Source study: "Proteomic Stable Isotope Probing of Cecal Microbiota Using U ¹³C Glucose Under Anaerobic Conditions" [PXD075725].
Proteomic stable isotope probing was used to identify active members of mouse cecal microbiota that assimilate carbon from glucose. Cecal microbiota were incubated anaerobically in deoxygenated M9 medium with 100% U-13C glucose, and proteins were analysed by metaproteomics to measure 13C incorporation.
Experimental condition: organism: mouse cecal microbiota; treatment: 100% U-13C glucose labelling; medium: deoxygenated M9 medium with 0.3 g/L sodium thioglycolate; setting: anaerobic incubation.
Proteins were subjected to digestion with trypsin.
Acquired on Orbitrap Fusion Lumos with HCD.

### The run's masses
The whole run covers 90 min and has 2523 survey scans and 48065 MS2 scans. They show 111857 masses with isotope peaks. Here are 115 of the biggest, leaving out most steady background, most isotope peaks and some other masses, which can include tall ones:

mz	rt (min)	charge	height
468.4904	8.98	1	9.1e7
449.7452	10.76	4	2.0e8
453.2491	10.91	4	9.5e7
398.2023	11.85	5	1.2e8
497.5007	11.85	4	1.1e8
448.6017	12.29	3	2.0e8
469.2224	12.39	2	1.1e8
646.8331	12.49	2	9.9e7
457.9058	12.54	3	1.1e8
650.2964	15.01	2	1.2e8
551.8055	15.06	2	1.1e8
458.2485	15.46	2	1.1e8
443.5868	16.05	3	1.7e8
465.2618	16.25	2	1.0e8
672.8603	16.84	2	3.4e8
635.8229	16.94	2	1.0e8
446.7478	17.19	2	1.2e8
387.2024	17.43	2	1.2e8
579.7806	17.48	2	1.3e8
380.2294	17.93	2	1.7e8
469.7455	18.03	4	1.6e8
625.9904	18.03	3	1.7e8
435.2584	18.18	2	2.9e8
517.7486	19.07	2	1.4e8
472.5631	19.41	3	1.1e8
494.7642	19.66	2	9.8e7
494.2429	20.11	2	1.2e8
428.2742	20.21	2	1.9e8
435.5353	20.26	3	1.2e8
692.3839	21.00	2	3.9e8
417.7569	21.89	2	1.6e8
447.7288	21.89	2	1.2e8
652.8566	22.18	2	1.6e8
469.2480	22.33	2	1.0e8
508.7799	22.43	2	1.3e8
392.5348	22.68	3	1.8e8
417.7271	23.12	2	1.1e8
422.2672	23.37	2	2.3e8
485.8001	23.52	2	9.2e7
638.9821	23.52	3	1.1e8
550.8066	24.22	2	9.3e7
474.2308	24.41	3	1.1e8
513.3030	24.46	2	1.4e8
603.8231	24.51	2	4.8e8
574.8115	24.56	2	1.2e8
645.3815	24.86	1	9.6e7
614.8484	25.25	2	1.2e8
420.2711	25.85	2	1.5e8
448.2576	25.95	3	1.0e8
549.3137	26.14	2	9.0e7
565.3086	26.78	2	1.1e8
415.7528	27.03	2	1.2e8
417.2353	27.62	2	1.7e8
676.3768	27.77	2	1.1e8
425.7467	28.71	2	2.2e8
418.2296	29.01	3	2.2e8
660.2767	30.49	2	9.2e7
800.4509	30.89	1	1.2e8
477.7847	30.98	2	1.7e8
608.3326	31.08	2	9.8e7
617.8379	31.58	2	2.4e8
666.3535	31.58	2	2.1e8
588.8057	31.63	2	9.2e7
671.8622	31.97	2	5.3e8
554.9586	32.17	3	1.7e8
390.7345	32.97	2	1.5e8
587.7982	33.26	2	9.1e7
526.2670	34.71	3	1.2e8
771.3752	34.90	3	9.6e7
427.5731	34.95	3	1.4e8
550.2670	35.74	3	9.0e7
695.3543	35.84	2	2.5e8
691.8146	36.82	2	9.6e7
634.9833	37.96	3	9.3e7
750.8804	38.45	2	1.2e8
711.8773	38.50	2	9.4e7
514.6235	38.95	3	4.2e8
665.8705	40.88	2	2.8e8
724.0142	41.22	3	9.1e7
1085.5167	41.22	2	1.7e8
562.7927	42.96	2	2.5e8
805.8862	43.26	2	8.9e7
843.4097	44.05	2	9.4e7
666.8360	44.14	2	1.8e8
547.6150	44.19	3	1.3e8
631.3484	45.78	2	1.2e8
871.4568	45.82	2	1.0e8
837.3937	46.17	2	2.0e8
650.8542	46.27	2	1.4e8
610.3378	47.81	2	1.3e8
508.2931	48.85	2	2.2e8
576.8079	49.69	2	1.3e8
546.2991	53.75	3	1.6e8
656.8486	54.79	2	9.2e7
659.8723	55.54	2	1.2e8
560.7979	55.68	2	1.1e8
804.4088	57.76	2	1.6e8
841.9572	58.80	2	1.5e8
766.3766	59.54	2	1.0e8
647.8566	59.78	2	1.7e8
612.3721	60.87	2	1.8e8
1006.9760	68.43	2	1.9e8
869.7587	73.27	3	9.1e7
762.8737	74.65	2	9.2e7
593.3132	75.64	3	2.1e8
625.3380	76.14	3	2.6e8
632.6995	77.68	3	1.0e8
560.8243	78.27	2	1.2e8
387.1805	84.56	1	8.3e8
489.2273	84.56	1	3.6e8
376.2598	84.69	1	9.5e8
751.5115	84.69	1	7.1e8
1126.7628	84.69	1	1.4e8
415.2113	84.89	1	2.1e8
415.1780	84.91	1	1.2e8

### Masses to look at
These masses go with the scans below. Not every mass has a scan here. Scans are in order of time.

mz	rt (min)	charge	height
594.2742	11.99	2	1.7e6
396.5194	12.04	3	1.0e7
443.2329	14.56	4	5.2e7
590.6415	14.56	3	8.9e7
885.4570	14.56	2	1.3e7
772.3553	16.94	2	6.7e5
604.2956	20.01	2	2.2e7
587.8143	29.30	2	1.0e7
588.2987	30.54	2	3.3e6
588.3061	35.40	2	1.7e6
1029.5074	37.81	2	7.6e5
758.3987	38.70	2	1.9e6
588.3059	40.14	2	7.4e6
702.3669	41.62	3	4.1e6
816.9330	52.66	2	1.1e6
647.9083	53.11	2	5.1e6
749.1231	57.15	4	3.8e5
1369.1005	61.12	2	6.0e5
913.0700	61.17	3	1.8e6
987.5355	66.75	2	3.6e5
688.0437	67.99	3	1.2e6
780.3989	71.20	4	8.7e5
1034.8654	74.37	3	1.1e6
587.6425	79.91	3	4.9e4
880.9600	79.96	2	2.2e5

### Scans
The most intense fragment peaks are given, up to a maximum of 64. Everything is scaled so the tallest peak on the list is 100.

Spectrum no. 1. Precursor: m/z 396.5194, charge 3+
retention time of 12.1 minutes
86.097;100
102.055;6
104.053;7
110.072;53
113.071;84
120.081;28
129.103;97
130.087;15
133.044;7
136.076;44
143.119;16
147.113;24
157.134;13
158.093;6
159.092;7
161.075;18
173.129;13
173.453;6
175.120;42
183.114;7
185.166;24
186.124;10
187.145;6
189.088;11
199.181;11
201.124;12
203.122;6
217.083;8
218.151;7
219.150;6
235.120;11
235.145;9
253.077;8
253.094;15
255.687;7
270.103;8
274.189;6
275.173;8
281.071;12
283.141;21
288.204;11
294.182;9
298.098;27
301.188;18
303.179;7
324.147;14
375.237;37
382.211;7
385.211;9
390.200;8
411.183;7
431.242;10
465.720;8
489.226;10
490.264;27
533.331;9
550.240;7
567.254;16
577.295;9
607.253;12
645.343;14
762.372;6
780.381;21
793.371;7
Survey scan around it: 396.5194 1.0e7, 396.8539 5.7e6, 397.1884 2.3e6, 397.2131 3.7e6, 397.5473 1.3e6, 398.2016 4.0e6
Peak identities: 175.12 [y1 +R] | 288.20 [y2 +I] | 375.24 [y3 +S] | 490.26 [y4 +D] | 577.30 [y5 +S] | 793.37 [y7 +DT] | 465.72 [y8²⁺ +H] | 158.09 [y1-NH3] | 189.09 [b3-H2O²⁺] | 86.10 [Imm-L/I] | 110.07 [Imm-H] | 159.09 [Imm-W]
First choice: AWHDTSDSIR
Estimated confidence: confident

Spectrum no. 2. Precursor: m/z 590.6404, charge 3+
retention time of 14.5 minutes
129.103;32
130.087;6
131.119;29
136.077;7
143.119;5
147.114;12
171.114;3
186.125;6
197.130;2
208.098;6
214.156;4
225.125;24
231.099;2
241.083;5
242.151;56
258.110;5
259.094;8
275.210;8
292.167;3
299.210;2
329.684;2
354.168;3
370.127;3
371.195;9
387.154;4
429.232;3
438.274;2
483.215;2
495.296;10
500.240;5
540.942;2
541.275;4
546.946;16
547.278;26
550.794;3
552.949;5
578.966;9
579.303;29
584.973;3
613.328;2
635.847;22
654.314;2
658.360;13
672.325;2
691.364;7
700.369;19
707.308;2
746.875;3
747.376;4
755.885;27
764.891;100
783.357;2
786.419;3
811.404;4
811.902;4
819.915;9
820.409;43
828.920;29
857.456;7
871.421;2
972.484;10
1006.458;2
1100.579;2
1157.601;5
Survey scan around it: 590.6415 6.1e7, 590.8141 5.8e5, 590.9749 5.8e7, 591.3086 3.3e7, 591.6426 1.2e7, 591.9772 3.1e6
Peak identities: 147.11 [y1 +K] | 275.21 [y2 +K] | 438.27 [y3 +Y] | 495.30 [y4 +G] | 658.36 [y5 +Y] | 329.68 [y5²⁺] | 786.42 [y6 +Q] | 857.46 [y7 +A] | 429.23 [y7²⁺] | 972.48 [y8 +D] | 1100.58 [y9 +K] | 550.79 [y9²⁺] | 1157.60 [y10 +G] | 579.30 [y10²⁺] | 635.85 [y11²⁺ +L] | 700.37 [y12²⁺ +E] | 764.89 [y13²⁺ +E] | 828.92 [y14²⁺ +Q] | 552.95 [y14³⁺] | 242.15 [b2 +IQ] | 371.20 [b3 +E] | 500.24 [b4 +E] | 613.33 [b5 +L] | 129.10 [y1-H2O] | 130.09 [y1-NH3] | 691.36 [y12-H2O²⁺] | 755.89 [y13-H2O²⁺] | 819.92 [y14-H2O²⁺] | 820.41 [y14-NH3²⁺] | 225.13 [b2-NH3] | 354.17 [b3-NH3] | 483.22 [b4-NH3] | 214.16 [a2] | 584.97 [prec-NH3³⁺] | 143.12 [LG-CO internal] | 171.11 [LG internal] | 186.13 [GK internal] | 231.10 [EE-CO internal] | 241.08 [EE-H2O internal] | 258.11 [QE internal] | 259.09 [EE internal] | 292.17 [YK internal] | 299.21 [LGK internal] | 387.15 [QEE internal] | 136.08 [Imm-Y]
First choice: IQEELGKDAQYGYKK
Estimated confidence: confident

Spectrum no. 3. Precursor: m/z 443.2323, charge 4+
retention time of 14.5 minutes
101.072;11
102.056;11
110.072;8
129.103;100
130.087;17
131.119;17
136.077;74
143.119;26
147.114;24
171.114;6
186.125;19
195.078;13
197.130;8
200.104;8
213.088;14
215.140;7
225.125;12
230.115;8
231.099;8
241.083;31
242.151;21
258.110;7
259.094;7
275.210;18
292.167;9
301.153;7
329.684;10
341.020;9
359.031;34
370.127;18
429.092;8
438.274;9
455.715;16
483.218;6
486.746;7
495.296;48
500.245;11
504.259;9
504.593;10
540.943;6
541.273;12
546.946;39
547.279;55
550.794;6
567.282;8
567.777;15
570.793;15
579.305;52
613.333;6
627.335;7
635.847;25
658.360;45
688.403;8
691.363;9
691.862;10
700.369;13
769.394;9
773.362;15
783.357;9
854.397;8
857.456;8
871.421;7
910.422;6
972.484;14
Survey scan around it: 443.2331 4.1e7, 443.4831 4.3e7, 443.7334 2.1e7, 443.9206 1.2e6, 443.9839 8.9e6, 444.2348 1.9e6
The same neutral mass as scan 2, in a different charge state and at about the same time. Shared peaks include scan 2's y5, y5²⁺, y7, y8, y9²⁺, y10²⁺, y11²⁺ and y12²⁺.
Peak identities: 147.11 [y1 +K] | 275.21 [y2 +K] | 438.27 [y3 +Y] | 495.30 [y4 +G] | 658.36 [y5 +Y] | 329.68 [y5²⁺] | 857.46 [y7 +AQ] | 972.48 [y8 +D] | 486.75 [y8²⁺] | 550.79 [y9²⁺ +K] | 579.31 [y10²⁺ +G] | 635.85 [y11²⁺ +L] | 700.37 [y12²⁺ +E] | 242.15 [b2 +IQ] | 129.10 [y1-H2O] | 130.09 [y1-NH3] | 769.39 [y6-NH3] | 570.79 [y10-NH3²⁺] | 627.34 [y11-NH3²⁺] | 691.36 [y12-H2O²⁺] | 691.86 [y12-NH3²⁺] | 225.13 [b2-NH3] | 143.12 [LG-CO internal] | 171.11 [LG internal] | 186.13 [GK internal] | 200.10 [AQ internal] | 230.12 [QE-CO internal] | 231.10 [EE-CO internal] | 241.08 [EE-H2O internal] | 258.11 [QE internal] | 259.09 [EE internal] | 292.17 [YK internal] | 301.15 [GKD internal] | 101.07 [Imm-Q] | 102.06 [Imm-E] | 136.08 [Imm-Y]
First choice: IQEELGKDAQYGYKK
Estimated confidence: confident

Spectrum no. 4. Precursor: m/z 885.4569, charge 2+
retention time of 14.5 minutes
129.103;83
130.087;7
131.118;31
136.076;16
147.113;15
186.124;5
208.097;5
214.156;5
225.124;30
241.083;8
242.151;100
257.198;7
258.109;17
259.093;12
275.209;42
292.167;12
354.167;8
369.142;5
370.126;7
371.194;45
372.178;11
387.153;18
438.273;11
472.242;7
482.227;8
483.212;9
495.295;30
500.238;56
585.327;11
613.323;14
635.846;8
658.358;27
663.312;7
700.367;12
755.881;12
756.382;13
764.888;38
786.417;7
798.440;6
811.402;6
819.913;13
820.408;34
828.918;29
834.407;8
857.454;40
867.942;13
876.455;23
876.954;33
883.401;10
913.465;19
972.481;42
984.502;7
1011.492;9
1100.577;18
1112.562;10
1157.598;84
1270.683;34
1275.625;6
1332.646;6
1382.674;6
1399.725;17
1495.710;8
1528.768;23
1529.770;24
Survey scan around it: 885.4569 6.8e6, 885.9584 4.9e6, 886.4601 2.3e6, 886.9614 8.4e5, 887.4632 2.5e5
Same neutral mass as scan 2, at another charge and at about the same time. Shared peaks include scan 2's y7, y8, y9, y10, y11²⁺, y12²⁺, y13²⁺ and y14²⁺.
Peak identities: 147.11 [y1 +K] | 275.21 [y2 +K] | 438.27 [y3 +Y] | 495.30 [y4 +G] | 658.36 [y5 +Y] | 786.42 [y6 +Q] | 857.45 [y7 +A] | 972.48 [y8 +D] | 1100.58 [y9 +K] | 1157.60 [y10 +G] | 1270.68 [y11 +L] | 635.85 [y11²⁺] | 1399.73 [y12 +E] | 700.37 [y12²⁺] | 1528.77 [y13 +E] | 764.89 [y13²⁺] | 828.92 [y14²⁺ +Q] | 242.15 [b2 +IQ] | 371.19 [b3 +E] | 500.24 [b4 +E] | 613.32 [b5 +L] | 798.44 [b7 +GK] | 913.47 [b8 +D] | 984.50 [b9 +A] | 1112.56 [b10 +Q] | 1275.63 [b11 +Y] | 1332.65 [b12 +G] | 1495.71 [b13 +Y] | 129.10 [y1-H2O] | 130.09 [y1-NH3] | 257.20 [y2-H2O] | 755.88 [y13-H2O²⁺] | 756.38 [y13-NH3²⁺] | 819.91 [y14-H2O²⁺] | 820.41 [y14-NH3²⁺] | 225.12 [b2-NH3] | 354.17 [b3-NH3] | 482.23 [b4-H2O] | 483.21 [b4-NH3] | 214.16 [a2] | 472.24 [a4] | 585.33 [a5] | 876.46 [prec-H2O²⁺] | 876.95 [prec-NH3²⁺] | 186.12 [GK internal] | 241.08 [EE-H2O internal] | 258.11 [QE internal] | 259.09 [EE internal] | 292.17 [YK internal] | 369.14 [QEE-H2O internal] | 372.18 [EEL internal] | 387.15 [QEE internal] | 136.08 [Imm-Y] | 1529.77 [y13 M+1]
First choice: IQEELGKDAQYGYKK
Estimated confidence: confident

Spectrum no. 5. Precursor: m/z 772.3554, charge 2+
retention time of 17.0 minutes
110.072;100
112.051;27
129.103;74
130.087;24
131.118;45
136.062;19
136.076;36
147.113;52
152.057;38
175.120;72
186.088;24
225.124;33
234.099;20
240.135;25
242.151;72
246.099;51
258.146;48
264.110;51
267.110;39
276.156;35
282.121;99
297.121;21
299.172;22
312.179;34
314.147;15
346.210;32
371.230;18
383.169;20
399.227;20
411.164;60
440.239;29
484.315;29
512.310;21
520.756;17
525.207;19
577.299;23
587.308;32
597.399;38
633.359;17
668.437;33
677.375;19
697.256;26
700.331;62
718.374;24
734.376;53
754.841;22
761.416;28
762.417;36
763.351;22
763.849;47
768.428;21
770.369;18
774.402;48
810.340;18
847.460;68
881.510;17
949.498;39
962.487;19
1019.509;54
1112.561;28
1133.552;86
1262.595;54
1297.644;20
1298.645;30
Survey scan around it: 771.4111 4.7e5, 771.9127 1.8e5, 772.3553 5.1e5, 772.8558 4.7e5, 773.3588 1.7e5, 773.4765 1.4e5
Peak identities: 175.12 [y1 +R] | 312.18 [y2 +H] | 440.24 [y3 +Q] | 587.31 [y4 +F] | 734.38 [y5 +F] | 847.46 [y6 +I] | 962.49 [y7 +D] | 1019.51 [y8 +G] | 1133.55 [y9 +N] | 1262.60 [y10 +E] | 700.33 [y11²⁺ +H] | 282.12 [b3 +GSH] | 411.16 [b4 +E] | 525.21 [b5 +N] | 697.26 [b7 +GD] | 810.34 [b8 +I] | 264.11 [b3-H2O] | 383.17 [a4] | 763.35 [prec-H2O²⁺] | 763.85 [prec-NH3²⁺] | 267.11 [HE internal] | 110.07 [Imm-H]
First choice: GSHENGDIFFQHR
Estimated confidence: confident

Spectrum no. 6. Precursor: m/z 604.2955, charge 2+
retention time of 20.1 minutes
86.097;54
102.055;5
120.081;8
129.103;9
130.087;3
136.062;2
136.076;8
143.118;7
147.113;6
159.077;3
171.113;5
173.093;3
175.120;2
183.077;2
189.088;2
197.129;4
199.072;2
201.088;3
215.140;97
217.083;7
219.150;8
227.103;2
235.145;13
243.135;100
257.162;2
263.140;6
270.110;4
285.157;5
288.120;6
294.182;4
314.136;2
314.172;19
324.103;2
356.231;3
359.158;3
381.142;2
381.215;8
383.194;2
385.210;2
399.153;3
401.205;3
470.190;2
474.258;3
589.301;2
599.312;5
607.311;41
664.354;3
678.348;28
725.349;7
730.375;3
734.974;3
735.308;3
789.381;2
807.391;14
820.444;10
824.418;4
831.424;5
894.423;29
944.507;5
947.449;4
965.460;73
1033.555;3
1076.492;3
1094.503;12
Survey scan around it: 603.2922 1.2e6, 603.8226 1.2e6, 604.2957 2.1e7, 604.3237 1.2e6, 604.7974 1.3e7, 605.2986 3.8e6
Peak identities: 147.11 [y1 +K] | 294.18 [y2 +F] | 381.22 [y3 +S] | 607.31 [y5 +PE] | 678.35 [y6 +A] | 807.39 [y7 +E] | 894.42 [y8 +S] | 965.46 [y9 +A] | 1094.50 [y10 +E] | 243.14 [b2 +IE] | 314.17 [b3 +A] | 401.21 [b4 +S] | 129.10 [y1-H2O] | 130.09 [y1-NH3] | 589.30 [y5-H2O] | 789.38 [y7-H2O] | 947.45 [y9-H2O] | 1076.49 [y10-H2O] | 383.19 [b4-H2O] | 215.14 [a2] | 159.08 [AS internal] | 173.09 [EA-CO internal] | 183.08 [EA-H2O internal] | 189.09 [SE-CO internal] | 199.07 [SE-H2O internal] | 201.09 [EA internal] | 217.08 [SE internal] | 227.10 [PE internal] | 270.11 [EAS-H2O internal] | 288.12 [EAS internal] | 314.14 [PES internal] | 359.16 [ASEA internal] | 86.10 [Imm-L/I] | 102.06 [Imm-E] | 120.08 [Imm-F]
First choice: IEASEAPESFK
Estimated confidence: confident

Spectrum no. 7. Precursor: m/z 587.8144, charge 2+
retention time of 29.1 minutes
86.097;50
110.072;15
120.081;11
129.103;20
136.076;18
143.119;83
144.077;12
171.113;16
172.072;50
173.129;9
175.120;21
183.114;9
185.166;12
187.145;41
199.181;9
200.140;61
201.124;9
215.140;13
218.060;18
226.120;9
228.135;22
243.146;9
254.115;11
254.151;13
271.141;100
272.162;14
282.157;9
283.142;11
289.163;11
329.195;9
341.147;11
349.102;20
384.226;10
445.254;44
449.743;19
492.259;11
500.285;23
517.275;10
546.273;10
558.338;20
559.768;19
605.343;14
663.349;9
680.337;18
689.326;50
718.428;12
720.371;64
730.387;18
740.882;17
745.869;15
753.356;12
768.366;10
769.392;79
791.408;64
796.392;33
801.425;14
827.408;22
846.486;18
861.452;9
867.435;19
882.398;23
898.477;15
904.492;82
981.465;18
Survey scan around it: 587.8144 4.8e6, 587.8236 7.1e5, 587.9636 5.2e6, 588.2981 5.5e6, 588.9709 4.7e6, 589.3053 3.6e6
Peak identities: 175.12 [y1 +R] | 500.29 [y4 +PVE] | 663.35 [y5 +Y] | 720.37 [y6 +G] | 791.41 [y7 +A] | 904.49 [y8 +L] | 172.07 [b2 +NG] | 271.14 [b3 +V] | 384.23 [b4 +L] | 254.12 [b3-NH3] | 144.08 [a2] | 243.15 [a3] | 86.10 [Imm-L/I] | 136.08 [Imm-Y]
First choice: NGVLAGYPVER
Estimated confidence: confident

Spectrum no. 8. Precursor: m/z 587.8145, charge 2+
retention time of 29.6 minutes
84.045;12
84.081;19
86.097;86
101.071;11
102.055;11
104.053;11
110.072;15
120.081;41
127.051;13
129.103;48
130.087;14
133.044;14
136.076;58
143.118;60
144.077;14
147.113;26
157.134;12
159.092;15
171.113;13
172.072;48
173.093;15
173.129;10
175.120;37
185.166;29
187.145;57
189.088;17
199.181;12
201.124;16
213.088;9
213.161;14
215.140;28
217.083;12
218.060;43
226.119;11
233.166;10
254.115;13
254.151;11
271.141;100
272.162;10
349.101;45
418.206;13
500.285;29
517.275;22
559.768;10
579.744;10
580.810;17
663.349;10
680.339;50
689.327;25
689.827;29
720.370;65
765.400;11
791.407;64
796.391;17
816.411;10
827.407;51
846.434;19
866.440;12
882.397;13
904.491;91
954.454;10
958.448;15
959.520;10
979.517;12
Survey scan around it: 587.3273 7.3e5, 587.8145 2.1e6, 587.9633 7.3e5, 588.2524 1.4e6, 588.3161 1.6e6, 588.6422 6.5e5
The same precursor as scan 7 and at about the same time. The peaks in common include that scan's b2, b3, y1, y4, y5, y6, y7 and y8.
Peak identities: 175.12 [y1 +R] | 500.29 [y4 +PVE] | 663.35 [y5 +Y] | 720.37 [y6 +G] | 791.41 [y7 +A] | 904.49 [y8 +L] | 172.07 [b2 +NG] | 271.14 [b3 +V] | 254.12 [b3-NH3] | 144.08 [a2] | 84.05 [Imm-E-H2O] | 86.10 [Imm-L/I] | 102.06 [Imm-E] | 136.08 [Imm-Y]
First choice: NGVLAGYPVER
Estimated confidence: confident

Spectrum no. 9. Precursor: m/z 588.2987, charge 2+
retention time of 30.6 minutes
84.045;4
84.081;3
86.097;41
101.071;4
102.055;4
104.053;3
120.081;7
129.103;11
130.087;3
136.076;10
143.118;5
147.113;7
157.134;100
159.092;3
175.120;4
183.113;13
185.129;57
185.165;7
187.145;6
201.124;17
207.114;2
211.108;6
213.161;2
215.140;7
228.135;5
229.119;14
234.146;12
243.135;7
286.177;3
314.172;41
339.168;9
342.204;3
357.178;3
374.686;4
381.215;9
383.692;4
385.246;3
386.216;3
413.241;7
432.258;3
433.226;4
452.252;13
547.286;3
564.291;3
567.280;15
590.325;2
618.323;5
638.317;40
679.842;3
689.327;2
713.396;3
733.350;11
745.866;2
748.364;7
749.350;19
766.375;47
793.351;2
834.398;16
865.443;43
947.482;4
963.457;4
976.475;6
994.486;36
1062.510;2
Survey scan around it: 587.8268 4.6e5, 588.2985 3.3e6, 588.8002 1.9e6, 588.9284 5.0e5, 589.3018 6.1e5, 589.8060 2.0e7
Peak identities: 175.12 [y1 +R] | 432.26 [y4 +AVS] | 547.29 [y5 +D] | 618.32 [y6 +A] | 733.35 [y7 +D] | 834.40 [y8 +T] | 947.48 [y9 +I] | 1062.51 [y10 +D] | 229.12 [b2 +LD] | 342.20 [b3 +I] | 211.11 [b2-H2O] | 201.12 [a2] | 86.10 [Imm-L/I]
First choice: LDITDADAVSR
Estimated confidence: confident

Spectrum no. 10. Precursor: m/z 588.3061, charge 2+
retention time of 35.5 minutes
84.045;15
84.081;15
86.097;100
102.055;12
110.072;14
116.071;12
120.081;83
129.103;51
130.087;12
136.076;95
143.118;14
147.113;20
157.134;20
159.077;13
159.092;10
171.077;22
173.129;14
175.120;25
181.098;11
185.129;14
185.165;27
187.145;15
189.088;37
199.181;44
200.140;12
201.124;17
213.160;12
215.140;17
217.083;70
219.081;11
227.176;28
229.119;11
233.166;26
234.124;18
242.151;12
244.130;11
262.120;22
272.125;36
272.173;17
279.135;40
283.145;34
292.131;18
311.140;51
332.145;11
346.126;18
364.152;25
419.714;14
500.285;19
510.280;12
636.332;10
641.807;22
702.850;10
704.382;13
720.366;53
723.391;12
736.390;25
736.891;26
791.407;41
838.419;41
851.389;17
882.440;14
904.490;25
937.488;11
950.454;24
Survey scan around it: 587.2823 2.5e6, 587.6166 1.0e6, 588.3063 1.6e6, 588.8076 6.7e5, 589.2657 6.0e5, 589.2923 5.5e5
Relative to scan 8, this peptide measures about 0.98 Da heavier. Recurring here: scan 8's y1, y4, y6, y7 and y8. Moved by the same mass: that scan's b3 to 272.13.
Peak identities: 175.12 [y1 +R] | 500.29 [y4 +PVE] | 720.37 [y6 +GY] | 791.41 [y7 +A] | 904.49 [y8 +L] | 272.13 [b3 +N[Deamidated]GV] | 244.13 [a3] | 242.15 [LAG internal] | 292.13 [AGY internal] | 84.05 [Imm-E-H2O] | 86.10 [Imm-L/I] | 102.06 [Imm-E] | 136.08 [Imm-Y]
First choice: N[Deamidated]GVLAGYPVER
Estimated confidence: probable

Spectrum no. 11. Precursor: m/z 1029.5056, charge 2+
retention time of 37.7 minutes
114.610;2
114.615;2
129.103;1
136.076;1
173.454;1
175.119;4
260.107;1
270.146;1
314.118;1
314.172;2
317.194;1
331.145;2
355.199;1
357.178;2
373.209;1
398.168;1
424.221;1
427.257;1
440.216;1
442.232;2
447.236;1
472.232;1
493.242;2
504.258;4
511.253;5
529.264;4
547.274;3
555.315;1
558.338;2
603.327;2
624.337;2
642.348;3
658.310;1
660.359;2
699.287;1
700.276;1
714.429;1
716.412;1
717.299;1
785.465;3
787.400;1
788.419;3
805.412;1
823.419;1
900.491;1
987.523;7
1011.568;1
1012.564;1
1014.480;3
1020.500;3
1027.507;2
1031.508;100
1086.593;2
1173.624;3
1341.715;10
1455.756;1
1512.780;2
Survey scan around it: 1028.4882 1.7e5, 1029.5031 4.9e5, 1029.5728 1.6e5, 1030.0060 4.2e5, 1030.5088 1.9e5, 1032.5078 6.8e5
Peak identities: 175.12 [y1 +R] | 317.19 [y3 +AA] | 558.34 [y6 +GAL] | 714.43 [y8 +GV] | 785.47 [y9 +A] | 900.49 [y10 +D] | 987.52 [y11 +S] | 1086.59 [y12 +V] | 1173.62 [y13 +S] | 1341.72 [y15 +PA] | 1455.76 [y16 +N] | 1512.78 [y17 +G] | 260.11 [b2 +QM] | 331.15 [b3 +A] | 717.30 [b7] | 314.12 [b3-NH3] | 699.29 [b7-H2O] | 700.28 [b7-NH3] | 1020.50 [prec-H2O²⁺] | 355.20 [PASV internal] | 442.23 [PASVS internal]
First choice: QMASQGNPASVSDAGVGALAAR
Estimated confidence: confident

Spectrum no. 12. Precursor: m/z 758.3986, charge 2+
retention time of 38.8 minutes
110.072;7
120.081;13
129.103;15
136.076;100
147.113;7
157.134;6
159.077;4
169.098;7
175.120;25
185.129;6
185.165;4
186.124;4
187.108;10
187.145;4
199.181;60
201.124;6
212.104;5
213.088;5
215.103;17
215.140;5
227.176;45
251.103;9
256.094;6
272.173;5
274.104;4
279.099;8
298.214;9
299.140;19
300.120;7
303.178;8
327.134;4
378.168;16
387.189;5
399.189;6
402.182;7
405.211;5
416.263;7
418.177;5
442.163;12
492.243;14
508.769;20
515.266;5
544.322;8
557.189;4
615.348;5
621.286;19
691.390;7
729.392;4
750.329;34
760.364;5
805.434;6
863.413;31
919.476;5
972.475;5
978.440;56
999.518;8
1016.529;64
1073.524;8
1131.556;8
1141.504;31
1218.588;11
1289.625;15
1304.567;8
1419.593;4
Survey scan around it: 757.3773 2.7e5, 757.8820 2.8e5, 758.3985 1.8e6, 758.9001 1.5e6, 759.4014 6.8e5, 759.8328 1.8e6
Peak identities: 175.12 [y1 +R] | 303.18 [y2 +Q] | 416.26 [y3 +L] | 544.32 [y4 +Q] | 691.39 [y5 +F] | 805.43 [y6 +N] | 919.48 [y7 +N] | 1016.53 [y8 +P] | 508.77 [y8²⁺] | 1131.56 [y9 +D] | 1218.59 [y10 +S] | 1289.63 [y11 +A] | 227.18 [b2 +LL] | 298.21 [b3 +A] | 972.48 [b9] | 199.18 [a2] | 256.09 [ASD-H2O internal] | 274.10 [ASD internal] | 300.12 [SDP internal] | 387.19 [LASD internal] | 120.08 [Imm-F]
First choice: LLASDPNNFQLQR
Estimated confidence: confident

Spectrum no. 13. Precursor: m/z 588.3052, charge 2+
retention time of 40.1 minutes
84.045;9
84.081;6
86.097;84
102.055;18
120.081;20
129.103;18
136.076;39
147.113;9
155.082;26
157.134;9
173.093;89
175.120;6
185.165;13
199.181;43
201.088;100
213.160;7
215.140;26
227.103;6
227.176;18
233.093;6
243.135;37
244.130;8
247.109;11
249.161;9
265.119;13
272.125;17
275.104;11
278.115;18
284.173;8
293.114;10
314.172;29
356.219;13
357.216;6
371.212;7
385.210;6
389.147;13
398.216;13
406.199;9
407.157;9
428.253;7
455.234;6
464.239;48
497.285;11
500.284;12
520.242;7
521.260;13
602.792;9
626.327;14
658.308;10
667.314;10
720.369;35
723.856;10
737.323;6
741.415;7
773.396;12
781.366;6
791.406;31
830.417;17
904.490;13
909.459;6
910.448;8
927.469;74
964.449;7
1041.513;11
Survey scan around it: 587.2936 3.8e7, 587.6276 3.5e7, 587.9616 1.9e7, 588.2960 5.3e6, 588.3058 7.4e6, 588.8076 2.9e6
Same precursor as scan 10, but 5 min later. The peaks in common include that scan's b3, y1, y4, y6, y7 and y8.
Peak identities: 175.12 [y1 +R] | 500.28 [y4 +PVE] | 720.37 [y6 +GY] | 791.41 [y7 +A] | 904.49 [y8 +L] | 272.13 [b3 +N[Deamidated]GV] | 385.21 [b4 +L] | 244.13 [a3] | 357.22 [a4] | 84.05 [Imm-E-H2O] | 86.10 [Imm-L/I] | 102.06 [Imm-E] | 136.08 [Imm-Y]
First choice: N[Deamidated]GVLAGYPVER
Estimated confidence: likely

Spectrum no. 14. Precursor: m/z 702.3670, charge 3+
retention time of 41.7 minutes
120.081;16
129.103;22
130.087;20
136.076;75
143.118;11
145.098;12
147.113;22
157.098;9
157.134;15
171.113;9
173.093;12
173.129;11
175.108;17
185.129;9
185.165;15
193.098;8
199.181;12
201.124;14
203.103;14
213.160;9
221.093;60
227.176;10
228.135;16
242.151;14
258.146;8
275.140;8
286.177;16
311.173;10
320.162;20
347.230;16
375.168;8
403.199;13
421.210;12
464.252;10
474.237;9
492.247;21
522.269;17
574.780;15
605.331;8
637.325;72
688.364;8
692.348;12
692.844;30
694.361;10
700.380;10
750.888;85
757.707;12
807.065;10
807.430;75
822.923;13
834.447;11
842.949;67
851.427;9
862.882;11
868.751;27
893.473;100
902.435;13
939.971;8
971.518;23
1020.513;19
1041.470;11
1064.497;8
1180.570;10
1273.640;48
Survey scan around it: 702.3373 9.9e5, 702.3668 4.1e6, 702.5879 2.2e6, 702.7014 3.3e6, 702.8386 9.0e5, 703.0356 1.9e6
Peak identities: 147.11 [y1 +K] | 347.23 [y3 +SI] | 1273.64 [y12] | 637.33 [y12²⁺] | 750.89 [y14²⁺ +VQ] | 807.43 [y15²⁺ +I] | 842.95 [y16²⁺ +A] | 893.47 [y17²⁺ +T] | 971.52 [y19²⁺ +GV] | 221.09 [b2 +YG] | 320.16 [b3 +V] | 421.21 [b4 +T] | 492.25 [b5 +A] | 605.33 [b6 +I] | 129.10 [y1-H2O] | 130.09 [y1-NH3] | 692.35 [y13-H2O²⁺] | 692.84 [y13-NH3²⁺] | 403.20 [b4-H2O] | 474.24 [b5-H2O] | 193.10 [a2] | 464.25 [a5] | 145.10 [TA-CO internal] | 157.10 [GV internal] | 157.13 [AI-CO internal] | 173.09 [TA internal] | 173.13 [VT-CO internal] | 185.13 [AI internal] | 185.17 [IV-CO internal] | 201.12 [VT internal] | 213.16 [IV internal] | 228.14 [VQ internal] | 258.15 [GVT internal] | 286.18 [TAI internal] | 136.08 [Imm-Y]
First choice: YGVTAIVQPGGSIRDEDSIK
Estimated confidence: confident

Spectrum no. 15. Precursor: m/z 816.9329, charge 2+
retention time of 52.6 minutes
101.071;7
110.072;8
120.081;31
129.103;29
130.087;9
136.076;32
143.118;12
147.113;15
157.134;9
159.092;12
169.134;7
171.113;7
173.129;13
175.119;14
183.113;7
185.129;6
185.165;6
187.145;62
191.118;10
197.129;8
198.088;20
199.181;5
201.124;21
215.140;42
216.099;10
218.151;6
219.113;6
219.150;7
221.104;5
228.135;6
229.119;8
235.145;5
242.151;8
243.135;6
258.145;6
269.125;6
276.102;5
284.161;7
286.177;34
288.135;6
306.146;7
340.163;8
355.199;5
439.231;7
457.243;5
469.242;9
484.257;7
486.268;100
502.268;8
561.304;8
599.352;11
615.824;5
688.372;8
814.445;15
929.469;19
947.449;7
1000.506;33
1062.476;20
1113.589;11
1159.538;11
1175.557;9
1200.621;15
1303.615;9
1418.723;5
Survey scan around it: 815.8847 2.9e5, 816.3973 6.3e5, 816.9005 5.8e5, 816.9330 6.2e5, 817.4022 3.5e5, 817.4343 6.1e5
Peak identities: 147.11 [y1 +K] | 218.15 [y2 +A] | 486.27 [y5 +PGN] | 599.35 [y6 +L] | 814.45 [y8 +SQ] | 929.47 [y9 +D] | 1000.51 [y10 +A] | 1113.59 [y11 +I] | 1200.62 [y12 +S] | 1418.72 [y14 +AF] | 215.14 [b2 +TI] | 286.18 [b3 +A] | 129.10 [y1-H2O] | 130.09 [y1-NH3] | 201.12 [y2-NH3] | 469.24 [y5-NH3] | 197.13 [b2-H2O] | 502.27 [b5-H2O] | 187.15 [a2] | 157.13 [IA-CO internal] | 185.13 [IA internal] | 191.12 [AF-CO internal] | 198.09 [SQ-H2O internal] | 216.10 [SQ internal] | 219.11 [AF internal] | 242.15 [QL internal] | 269.13 [PGN internal] | 288.14 [AFS-H2O internal] | 306.15 [AFS internal] | 340.16 [PGNA internal] | 101.07 [Imm-Q] | 120.08 [Imm-F]
First choice: TIAFSIADSQLPGNAK
Estimated confidence: confident

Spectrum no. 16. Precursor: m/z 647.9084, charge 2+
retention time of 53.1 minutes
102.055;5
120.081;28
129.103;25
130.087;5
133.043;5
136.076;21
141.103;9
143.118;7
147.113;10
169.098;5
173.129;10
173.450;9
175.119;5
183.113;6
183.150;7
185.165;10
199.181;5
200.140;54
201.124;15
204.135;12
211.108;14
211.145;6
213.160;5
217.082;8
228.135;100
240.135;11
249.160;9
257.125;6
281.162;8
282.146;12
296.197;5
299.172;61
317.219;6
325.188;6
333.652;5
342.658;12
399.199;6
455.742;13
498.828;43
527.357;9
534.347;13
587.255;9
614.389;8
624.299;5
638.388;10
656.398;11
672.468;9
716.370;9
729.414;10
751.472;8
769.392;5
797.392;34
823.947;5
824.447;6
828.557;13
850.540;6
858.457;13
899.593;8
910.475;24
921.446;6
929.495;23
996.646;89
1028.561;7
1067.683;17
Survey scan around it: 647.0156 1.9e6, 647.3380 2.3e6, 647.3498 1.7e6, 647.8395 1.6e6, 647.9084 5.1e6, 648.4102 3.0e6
Peak identities: 147.11 [y1 +K] | 672.47 [y6] | 828.56 [y8 +GV] | 899.59 [y9 +A] | 996.65 [y10 +P] | 498.83 [y10²⁺] | 1067.68 [y11 +A] | 534.35 [y11²⁺] | 228.14 [b2 +NL] | 299.17 [b3 +A] | 129.10 [y1-H2O] | 130.09 [y1-NH3] | 211.11 [b2-NH3] | 281.16 [b3-H2O] | 282.15 [b3-NH3] | 200.14 [a2] | 141.10 [AP-CO internal] | 169.10 [AP internal] | 173.13 [VT-CO internal] | 183.11 [VT-H2O internal] | 185.17 [IV-CO internal] | 201.12 [VT internal] | 213.16 [IV internal] | 240.14 [APA internal] | 325.19 [PAGV internal]
First choice: NLAPAGVTIVIVK
Estimated confidence: confident
Further peaks fit a co-eluting peptide: NRNDSPILVAEDSPLLGK (3+), giving 204.14 [y2] | 317.22 [y3] | 527.36 [y5] | 587.26 [b5] | 614.39 [y6] | 729.41 [y7] | 797.39 [b7] | 858.46 [y8] | 910.48 [b8] | 929.50 [y9] | 1028.56 [y10]

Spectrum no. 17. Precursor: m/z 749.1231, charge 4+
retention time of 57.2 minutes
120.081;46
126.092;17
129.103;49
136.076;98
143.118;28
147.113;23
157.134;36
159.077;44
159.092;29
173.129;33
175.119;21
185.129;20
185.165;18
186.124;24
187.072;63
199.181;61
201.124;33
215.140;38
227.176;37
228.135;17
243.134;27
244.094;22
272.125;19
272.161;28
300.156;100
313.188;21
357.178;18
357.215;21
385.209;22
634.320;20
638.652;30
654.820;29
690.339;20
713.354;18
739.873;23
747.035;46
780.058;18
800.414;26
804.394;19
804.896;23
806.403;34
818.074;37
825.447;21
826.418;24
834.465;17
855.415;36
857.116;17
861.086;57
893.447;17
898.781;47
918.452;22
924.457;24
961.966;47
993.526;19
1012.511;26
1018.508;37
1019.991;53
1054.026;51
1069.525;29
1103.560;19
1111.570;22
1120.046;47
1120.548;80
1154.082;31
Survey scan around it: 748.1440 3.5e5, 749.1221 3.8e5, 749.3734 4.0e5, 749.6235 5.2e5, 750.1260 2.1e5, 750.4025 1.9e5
Peak identities: 175.12 [y1 +R] | 806.40 [y7] | 634.32 [y11²⁺] | 1019.99 [y18²⁺] | 1069.53 [y19²⁺ +V] | 713.35 [y19³⁺] | 1120.05 [y20²⁺ +T] | 747.04 [y20³⁺] | 780.06 [y21³⁺ +V] | 818.07 [y22³⁺ +N] | 861.09 [y23³⁺ +E] | 898.78 [y24³⁺ +L] | 187.07 [b2 +DA] | 300.16 [b3 +L] | 855.42 [b16-NH3²⁺] | 159.08 [a2] | 272.16 [a3] | 157.13 [AL-CO internal] | 173.13 [VT-CO internal] | 185.13 [AL internal] | 186.12 [GK internal] | 199.18 [LL-CO internal] | 201.12 [VT internal] | 215.14 [LE-CO internal] | 227.18 [LL internal] | 243.13 [LE internal] | 244.09 [EN internal] | 357.18 [LEN internal] | 357.22 [KID internal] | 120.08 [Imm-F] | 1120.55 [y20²⁺ M+1]
First choice: DALLENVTVDENGKIDFADKSVTENTR
Estimated confidence: probable

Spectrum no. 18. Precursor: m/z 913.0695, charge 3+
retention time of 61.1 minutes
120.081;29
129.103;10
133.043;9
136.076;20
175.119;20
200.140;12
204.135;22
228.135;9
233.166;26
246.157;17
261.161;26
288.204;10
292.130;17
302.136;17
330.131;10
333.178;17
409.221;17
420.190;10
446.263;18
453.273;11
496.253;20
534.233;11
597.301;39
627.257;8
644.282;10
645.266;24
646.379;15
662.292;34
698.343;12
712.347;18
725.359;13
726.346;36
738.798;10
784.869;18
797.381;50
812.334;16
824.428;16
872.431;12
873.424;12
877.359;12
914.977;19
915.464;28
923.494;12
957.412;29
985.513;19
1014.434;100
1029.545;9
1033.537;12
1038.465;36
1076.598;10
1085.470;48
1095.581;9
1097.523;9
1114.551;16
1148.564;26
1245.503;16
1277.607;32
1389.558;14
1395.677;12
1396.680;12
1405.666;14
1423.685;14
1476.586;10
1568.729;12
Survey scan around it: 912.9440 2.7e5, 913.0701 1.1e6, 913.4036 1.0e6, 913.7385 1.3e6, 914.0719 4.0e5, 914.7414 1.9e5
Peak identities: 175.12 [y1 +R] | 246.16 [y2 +A] | 409.22 [y3 +Y] | 496.25 [y4 +S] | 597.30 [y5 +T] | 726.35 [y6 +E] | 797.38 [y7 +A] | 957.41 [y8 +C[Carbamidomethyl]] | 1014.43 [y9 +G] | 1085.47 [y10 +A] | 1245.50 [y11 +C[Carbamidomethyl]] | 1389.56 [y13 +GS] | 1476.59 [y14 +S] | 738.80 [y14²⁺] | 812.33 [y15²⁺ +F] | 1038.47 [y19²⁺] | 420.19 [b4] | 534.23 [b5 +N] | 662.29 [b6 +Q] | 872.43 [b8 +PL] | 985.51 [b9 +L] | 1114.55 [b10 +E] | 644.28 [b6-H2O] | 645.27 [b6-NH3] | 1097.52 [b10-NH3] | 292.13 [FSG internal] | 302.14 [AET internal] | 453.27 [PLLE internal] | 120.08 [Imm-F] | 133.04 [Imm-C(cam)] | 136.08 [Imm-Y]
First choice: GSQFNQPLLEFSGSC[Carbamidomethyl]AGC[Carbamidomethyl]AETSYAR
Estimated confidence: confident

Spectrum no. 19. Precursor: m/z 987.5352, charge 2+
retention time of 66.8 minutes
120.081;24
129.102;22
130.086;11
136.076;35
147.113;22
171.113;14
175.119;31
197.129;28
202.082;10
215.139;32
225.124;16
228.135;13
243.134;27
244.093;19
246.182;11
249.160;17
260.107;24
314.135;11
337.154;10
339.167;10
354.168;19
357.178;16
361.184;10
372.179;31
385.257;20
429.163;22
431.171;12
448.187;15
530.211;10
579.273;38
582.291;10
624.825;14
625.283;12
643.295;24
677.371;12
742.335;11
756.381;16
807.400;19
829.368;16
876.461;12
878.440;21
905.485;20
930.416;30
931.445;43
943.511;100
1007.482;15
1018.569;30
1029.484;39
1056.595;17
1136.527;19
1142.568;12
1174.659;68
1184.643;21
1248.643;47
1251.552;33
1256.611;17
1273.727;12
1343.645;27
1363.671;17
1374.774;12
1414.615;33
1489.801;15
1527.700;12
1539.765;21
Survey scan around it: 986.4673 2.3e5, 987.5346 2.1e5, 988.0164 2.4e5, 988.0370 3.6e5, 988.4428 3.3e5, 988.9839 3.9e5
Peak identities: 175.12 [y1 +R] | 385.26 [y3 +PL] | 905.49 [y7] | 1018.57 [y8 +L] | 1174.66 [y10 +GV] | 1273.73 [y11 +V] | 1374.77 [y12 +T] | 1489.80 [y13 +D] | 228.14 [b2 +IN] | 582.29 [b6-H2O] | 136.08 [Imm-Y]
First choice: INSGIDTVGVLTQYQPLR
Estimated confidence: confident

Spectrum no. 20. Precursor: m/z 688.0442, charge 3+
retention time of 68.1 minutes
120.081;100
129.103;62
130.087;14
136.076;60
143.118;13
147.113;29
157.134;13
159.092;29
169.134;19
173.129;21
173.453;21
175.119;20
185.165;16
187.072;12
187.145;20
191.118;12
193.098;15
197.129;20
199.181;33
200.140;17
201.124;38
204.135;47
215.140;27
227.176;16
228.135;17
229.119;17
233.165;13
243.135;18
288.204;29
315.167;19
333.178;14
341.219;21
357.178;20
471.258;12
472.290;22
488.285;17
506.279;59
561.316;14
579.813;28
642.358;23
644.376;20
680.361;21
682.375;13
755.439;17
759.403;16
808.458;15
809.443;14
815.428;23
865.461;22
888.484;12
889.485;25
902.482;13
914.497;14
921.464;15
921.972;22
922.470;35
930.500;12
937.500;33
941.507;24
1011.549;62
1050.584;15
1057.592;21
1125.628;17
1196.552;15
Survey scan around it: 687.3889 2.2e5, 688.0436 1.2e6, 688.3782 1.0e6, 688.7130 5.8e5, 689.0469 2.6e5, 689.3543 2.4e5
Peak identities: 147.11 [y1 +K] | 204.14 [y2 +G] | 333.18 [y3 +E] | 680.36 [y6 +YAI] | 808.46 [y7 +K] | 937.50 [y8 +E] | 1050.58 [y9 +I] | 561.32 [y10²⁺ +A] | 642.36 [b6] | 755.44 [b7 +L] | 941.51 [b9 +GE] | 471.26 [b9²⁺] | 1125.63 [b11 +AI] | 129.10 [y1-H2O] | 130.09 [y1-NH3] | 315.17 [y3-H2O] | 809.44 [y15-NH3²⁺] | 120.08 [b2-NH3²⁺] | 682.38 [prec-NH3³⁺] | 136.08 [Imm-Y]
First choice: RVDGLTLGEAIEKYAIEGK
Estimated confidence: confident

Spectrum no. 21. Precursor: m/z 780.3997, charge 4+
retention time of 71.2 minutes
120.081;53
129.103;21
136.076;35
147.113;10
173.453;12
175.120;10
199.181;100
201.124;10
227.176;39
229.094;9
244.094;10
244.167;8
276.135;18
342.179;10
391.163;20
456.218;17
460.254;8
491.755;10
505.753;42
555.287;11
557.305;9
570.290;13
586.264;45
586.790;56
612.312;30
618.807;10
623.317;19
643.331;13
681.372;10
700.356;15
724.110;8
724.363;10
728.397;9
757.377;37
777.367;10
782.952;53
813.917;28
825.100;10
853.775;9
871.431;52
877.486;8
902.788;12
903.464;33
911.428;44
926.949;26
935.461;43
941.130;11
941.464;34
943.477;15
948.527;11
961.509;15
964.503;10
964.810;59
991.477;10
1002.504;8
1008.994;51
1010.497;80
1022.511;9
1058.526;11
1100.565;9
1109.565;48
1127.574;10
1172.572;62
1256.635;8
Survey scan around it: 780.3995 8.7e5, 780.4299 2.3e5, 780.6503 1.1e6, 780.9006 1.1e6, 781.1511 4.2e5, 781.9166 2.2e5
Peak identities: 147.11 [y1 +K] | 460.25 [y5] | 623.32 [y6 +Y] | 964.50 [y9 +DLI] | 1127.57 [y10 +Y] | 728.40 [y13²⁺ +ISK] | 853.78 [y23³⁺] | 902.79 [y24³⁺ +M[Oxidation]] | 941.13 [y25³⁺ +D] | 964.81 [y26³⁺ +A] | 1002.50 [y27³⁺ +I] | 227.18 [b2 +LI] | 757.38 [b20³⁺] | 129.10 [y1-H2O] | 1109.57 [y10-H2O] | 555.29 [y10-H2O²⁺] | 199.18 [a2] | 120.08 [Imm-F] | 136.08 [Imm-Y] | 941.46 [y25³⁺ M+1]
First choice: LIADM[Oxidation]SSDIFSRPVDISKYDLIYGGAQK
Estimated confidence: probable

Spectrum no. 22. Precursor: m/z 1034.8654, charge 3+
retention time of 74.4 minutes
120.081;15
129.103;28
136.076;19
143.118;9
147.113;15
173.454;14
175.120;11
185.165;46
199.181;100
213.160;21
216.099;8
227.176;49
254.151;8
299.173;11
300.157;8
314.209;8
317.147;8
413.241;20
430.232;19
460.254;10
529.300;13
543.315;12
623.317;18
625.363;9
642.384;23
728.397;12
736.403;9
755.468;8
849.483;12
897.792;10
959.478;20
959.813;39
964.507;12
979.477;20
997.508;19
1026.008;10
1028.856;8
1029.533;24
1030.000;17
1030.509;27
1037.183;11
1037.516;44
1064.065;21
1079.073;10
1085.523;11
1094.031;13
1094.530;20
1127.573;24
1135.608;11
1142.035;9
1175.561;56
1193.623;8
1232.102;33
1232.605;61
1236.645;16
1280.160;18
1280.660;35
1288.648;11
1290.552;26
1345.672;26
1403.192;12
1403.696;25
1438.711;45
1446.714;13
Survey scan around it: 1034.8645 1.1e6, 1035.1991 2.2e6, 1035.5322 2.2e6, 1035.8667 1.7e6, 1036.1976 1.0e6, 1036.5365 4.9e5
Compared with scan 21, this peptide measures about 16.00 Da lighter. The peaks in common include scan 21's b2, y1, y5, y6, y9, y10 and y13²⁺. Shifted by that mass, divided by the ion's charge: scan 21's y26³⁺ to 959.48.
Peak identities: 147.11 [y1 +K] | 460.25 [y5] | 623.32 [y6 +Y] | 736.40 [y7 +I] | 849.48 [y8 +L] | 964.51 [y9 +D] | 1127.57 [y10 +Y] | 728.40 [y13²⁺ +ISK] | 1079.07 [y19²⁺] | 1135.61 [y20²⁺ +I] | 1236.65 [y22²⁺ +SD] | 1280.16 [y23²⁺ +S] | 1345.67 [y24²⁺ +M] | 1403.19 [y25²⁺ +D] | 1438.71 [y26²⁺ +A] | 959.48 [y26³⁺] | 227.18 [b2 +LI] | 413.24 [b4 +AD] | 129.10 [y1-H2O] | 199.18 [a2] | 1028.86 [prec-H2O³⁺] | 300.16 [IAD internal] | 120.08 [Imm-F] | 136.08 [Imm-Y] | 959.81 [y26³⁺ M+1] | 1280.66 [y23²⁺ M+1] | 1403.70 [y25²⁺ M+1]
First choice: LIADMSSDIFSRPVDISKYDLIYGGAQK
Estimated confidence: confident

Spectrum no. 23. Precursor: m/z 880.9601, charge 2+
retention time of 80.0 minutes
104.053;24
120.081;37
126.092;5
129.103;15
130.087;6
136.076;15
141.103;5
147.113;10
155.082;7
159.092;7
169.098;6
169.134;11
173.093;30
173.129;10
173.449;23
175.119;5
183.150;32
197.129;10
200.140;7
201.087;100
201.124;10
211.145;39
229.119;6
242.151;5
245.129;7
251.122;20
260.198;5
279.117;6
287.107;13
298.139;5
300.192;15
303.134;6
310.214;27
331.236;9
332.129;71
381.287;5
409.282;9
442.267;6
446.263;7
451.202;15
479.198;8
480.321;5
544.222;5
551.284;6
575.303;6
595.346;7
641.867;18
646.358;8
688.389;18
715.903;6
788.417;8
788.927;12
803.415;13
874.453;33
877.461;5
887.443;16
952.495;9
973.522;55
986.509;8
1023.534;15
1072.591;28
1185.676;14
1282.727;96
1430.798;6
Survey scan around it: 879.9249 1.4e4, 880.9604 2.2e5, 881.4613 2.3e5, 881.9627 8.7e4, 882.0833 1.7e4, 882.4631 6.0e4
Peak identities: 147.11 [y1 +K] | 260.20 [y2 +I] | 331.24 [y3 +A] | 446.26 [y4 +D] | 575.30 [y5 +E] | 688.39 [y6 +L] | 803.42 [y7 +D] | 874.45 [y8 +A] | 973.52 [y9 +V] | 1072.59 [y10 +V] | 1185.68 [y11 +L] | 1282.73 [y12 +P] | 641.87 [y12²⁺] | 201.09 [b2 +AE] | 332.13 [b3 +M] | 479.20 [b4 +F] | 129.10 [y1-H2O] | 130.09 [y1-NH3] | 173.09 [a2] | 451.20 [a4] | 183.15 [PL-CO internal] | 201.12 [DL-CO internal] | 211.15 [PL internal] | 229.12 [DL internal] | 245.13 [FP internal] | 251.12 [MF-CO internal] | 279.12 [MF internal] | 310.21 [PLV internal] | 409.28 [PLVV internal] | 480.32 [PLVVA internal] | 595.35 [PLVVAD internal] | 104.05 [Imm-M] | 120.08 [Imm-F]
First choice: AEMFPLVVADLEDAIK
Estimated confidence: confident

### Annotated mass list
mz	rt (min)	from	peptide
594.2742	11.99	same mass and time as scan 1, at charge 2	AWHDTSDSIR
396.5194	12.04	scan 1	AWHDTSDSIR
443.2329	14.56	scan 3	IQEELGKDAQYGYKK
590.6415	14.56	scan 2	IQEELGKDAQYGYKK
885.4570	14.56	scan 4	IQEELGKDAQYGYKK
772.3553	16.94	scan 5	GSHENGDIFFQHR
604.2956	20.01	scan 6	IEASEAPESFK
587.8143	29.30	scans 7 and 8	NGVLAGYPVER
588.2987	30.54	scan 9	LDITDADAVSR
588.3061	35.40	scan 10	N[Deamidated]GVLAGYPVER
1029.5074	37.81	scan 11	QMASQGNPASVSDAGVGALAAR
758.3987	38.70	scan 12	LLASDPNNFQLQR
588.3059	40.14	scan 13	N[Deamidated]GVLAGYPVER (uncertain)
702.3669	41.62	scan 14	YGVTAIVQPGGSIRDEDSIK
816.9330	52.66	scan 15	TIAFSIADSQLPGNAK
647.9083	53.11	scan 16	NLAPAGVTIVIVK
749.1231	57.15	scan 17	DALLENVTVDENGKIDFADKSVTENTR
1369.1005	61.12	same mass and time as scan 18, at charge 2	GSQFNQPLLEFSGSC[Carbamidomethyl]AGC[Carbamidomethyl]AETSYAR
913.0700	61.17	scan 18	GSQFNQPLLEFSGSC[Carbamidomethyl]AGC[Carbamidomethyl]AETSYAR
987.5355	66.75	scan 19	INSGIDTVGVLTQYQPLR
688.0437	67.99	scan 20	RVDGLTLGEAIEKYAIEGK
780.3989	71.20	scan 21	LIADM[Oxidation]SSDIFSRPVDISKYDLIYGGAQK
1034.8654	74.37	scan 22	LIADMSSDIFSRPVDISKYDLIYGGAQK
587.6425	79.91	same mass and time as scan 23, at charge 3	AEMFPLVVADLEDAIK
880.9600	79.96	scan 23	AEMFPLVVADLEDAIK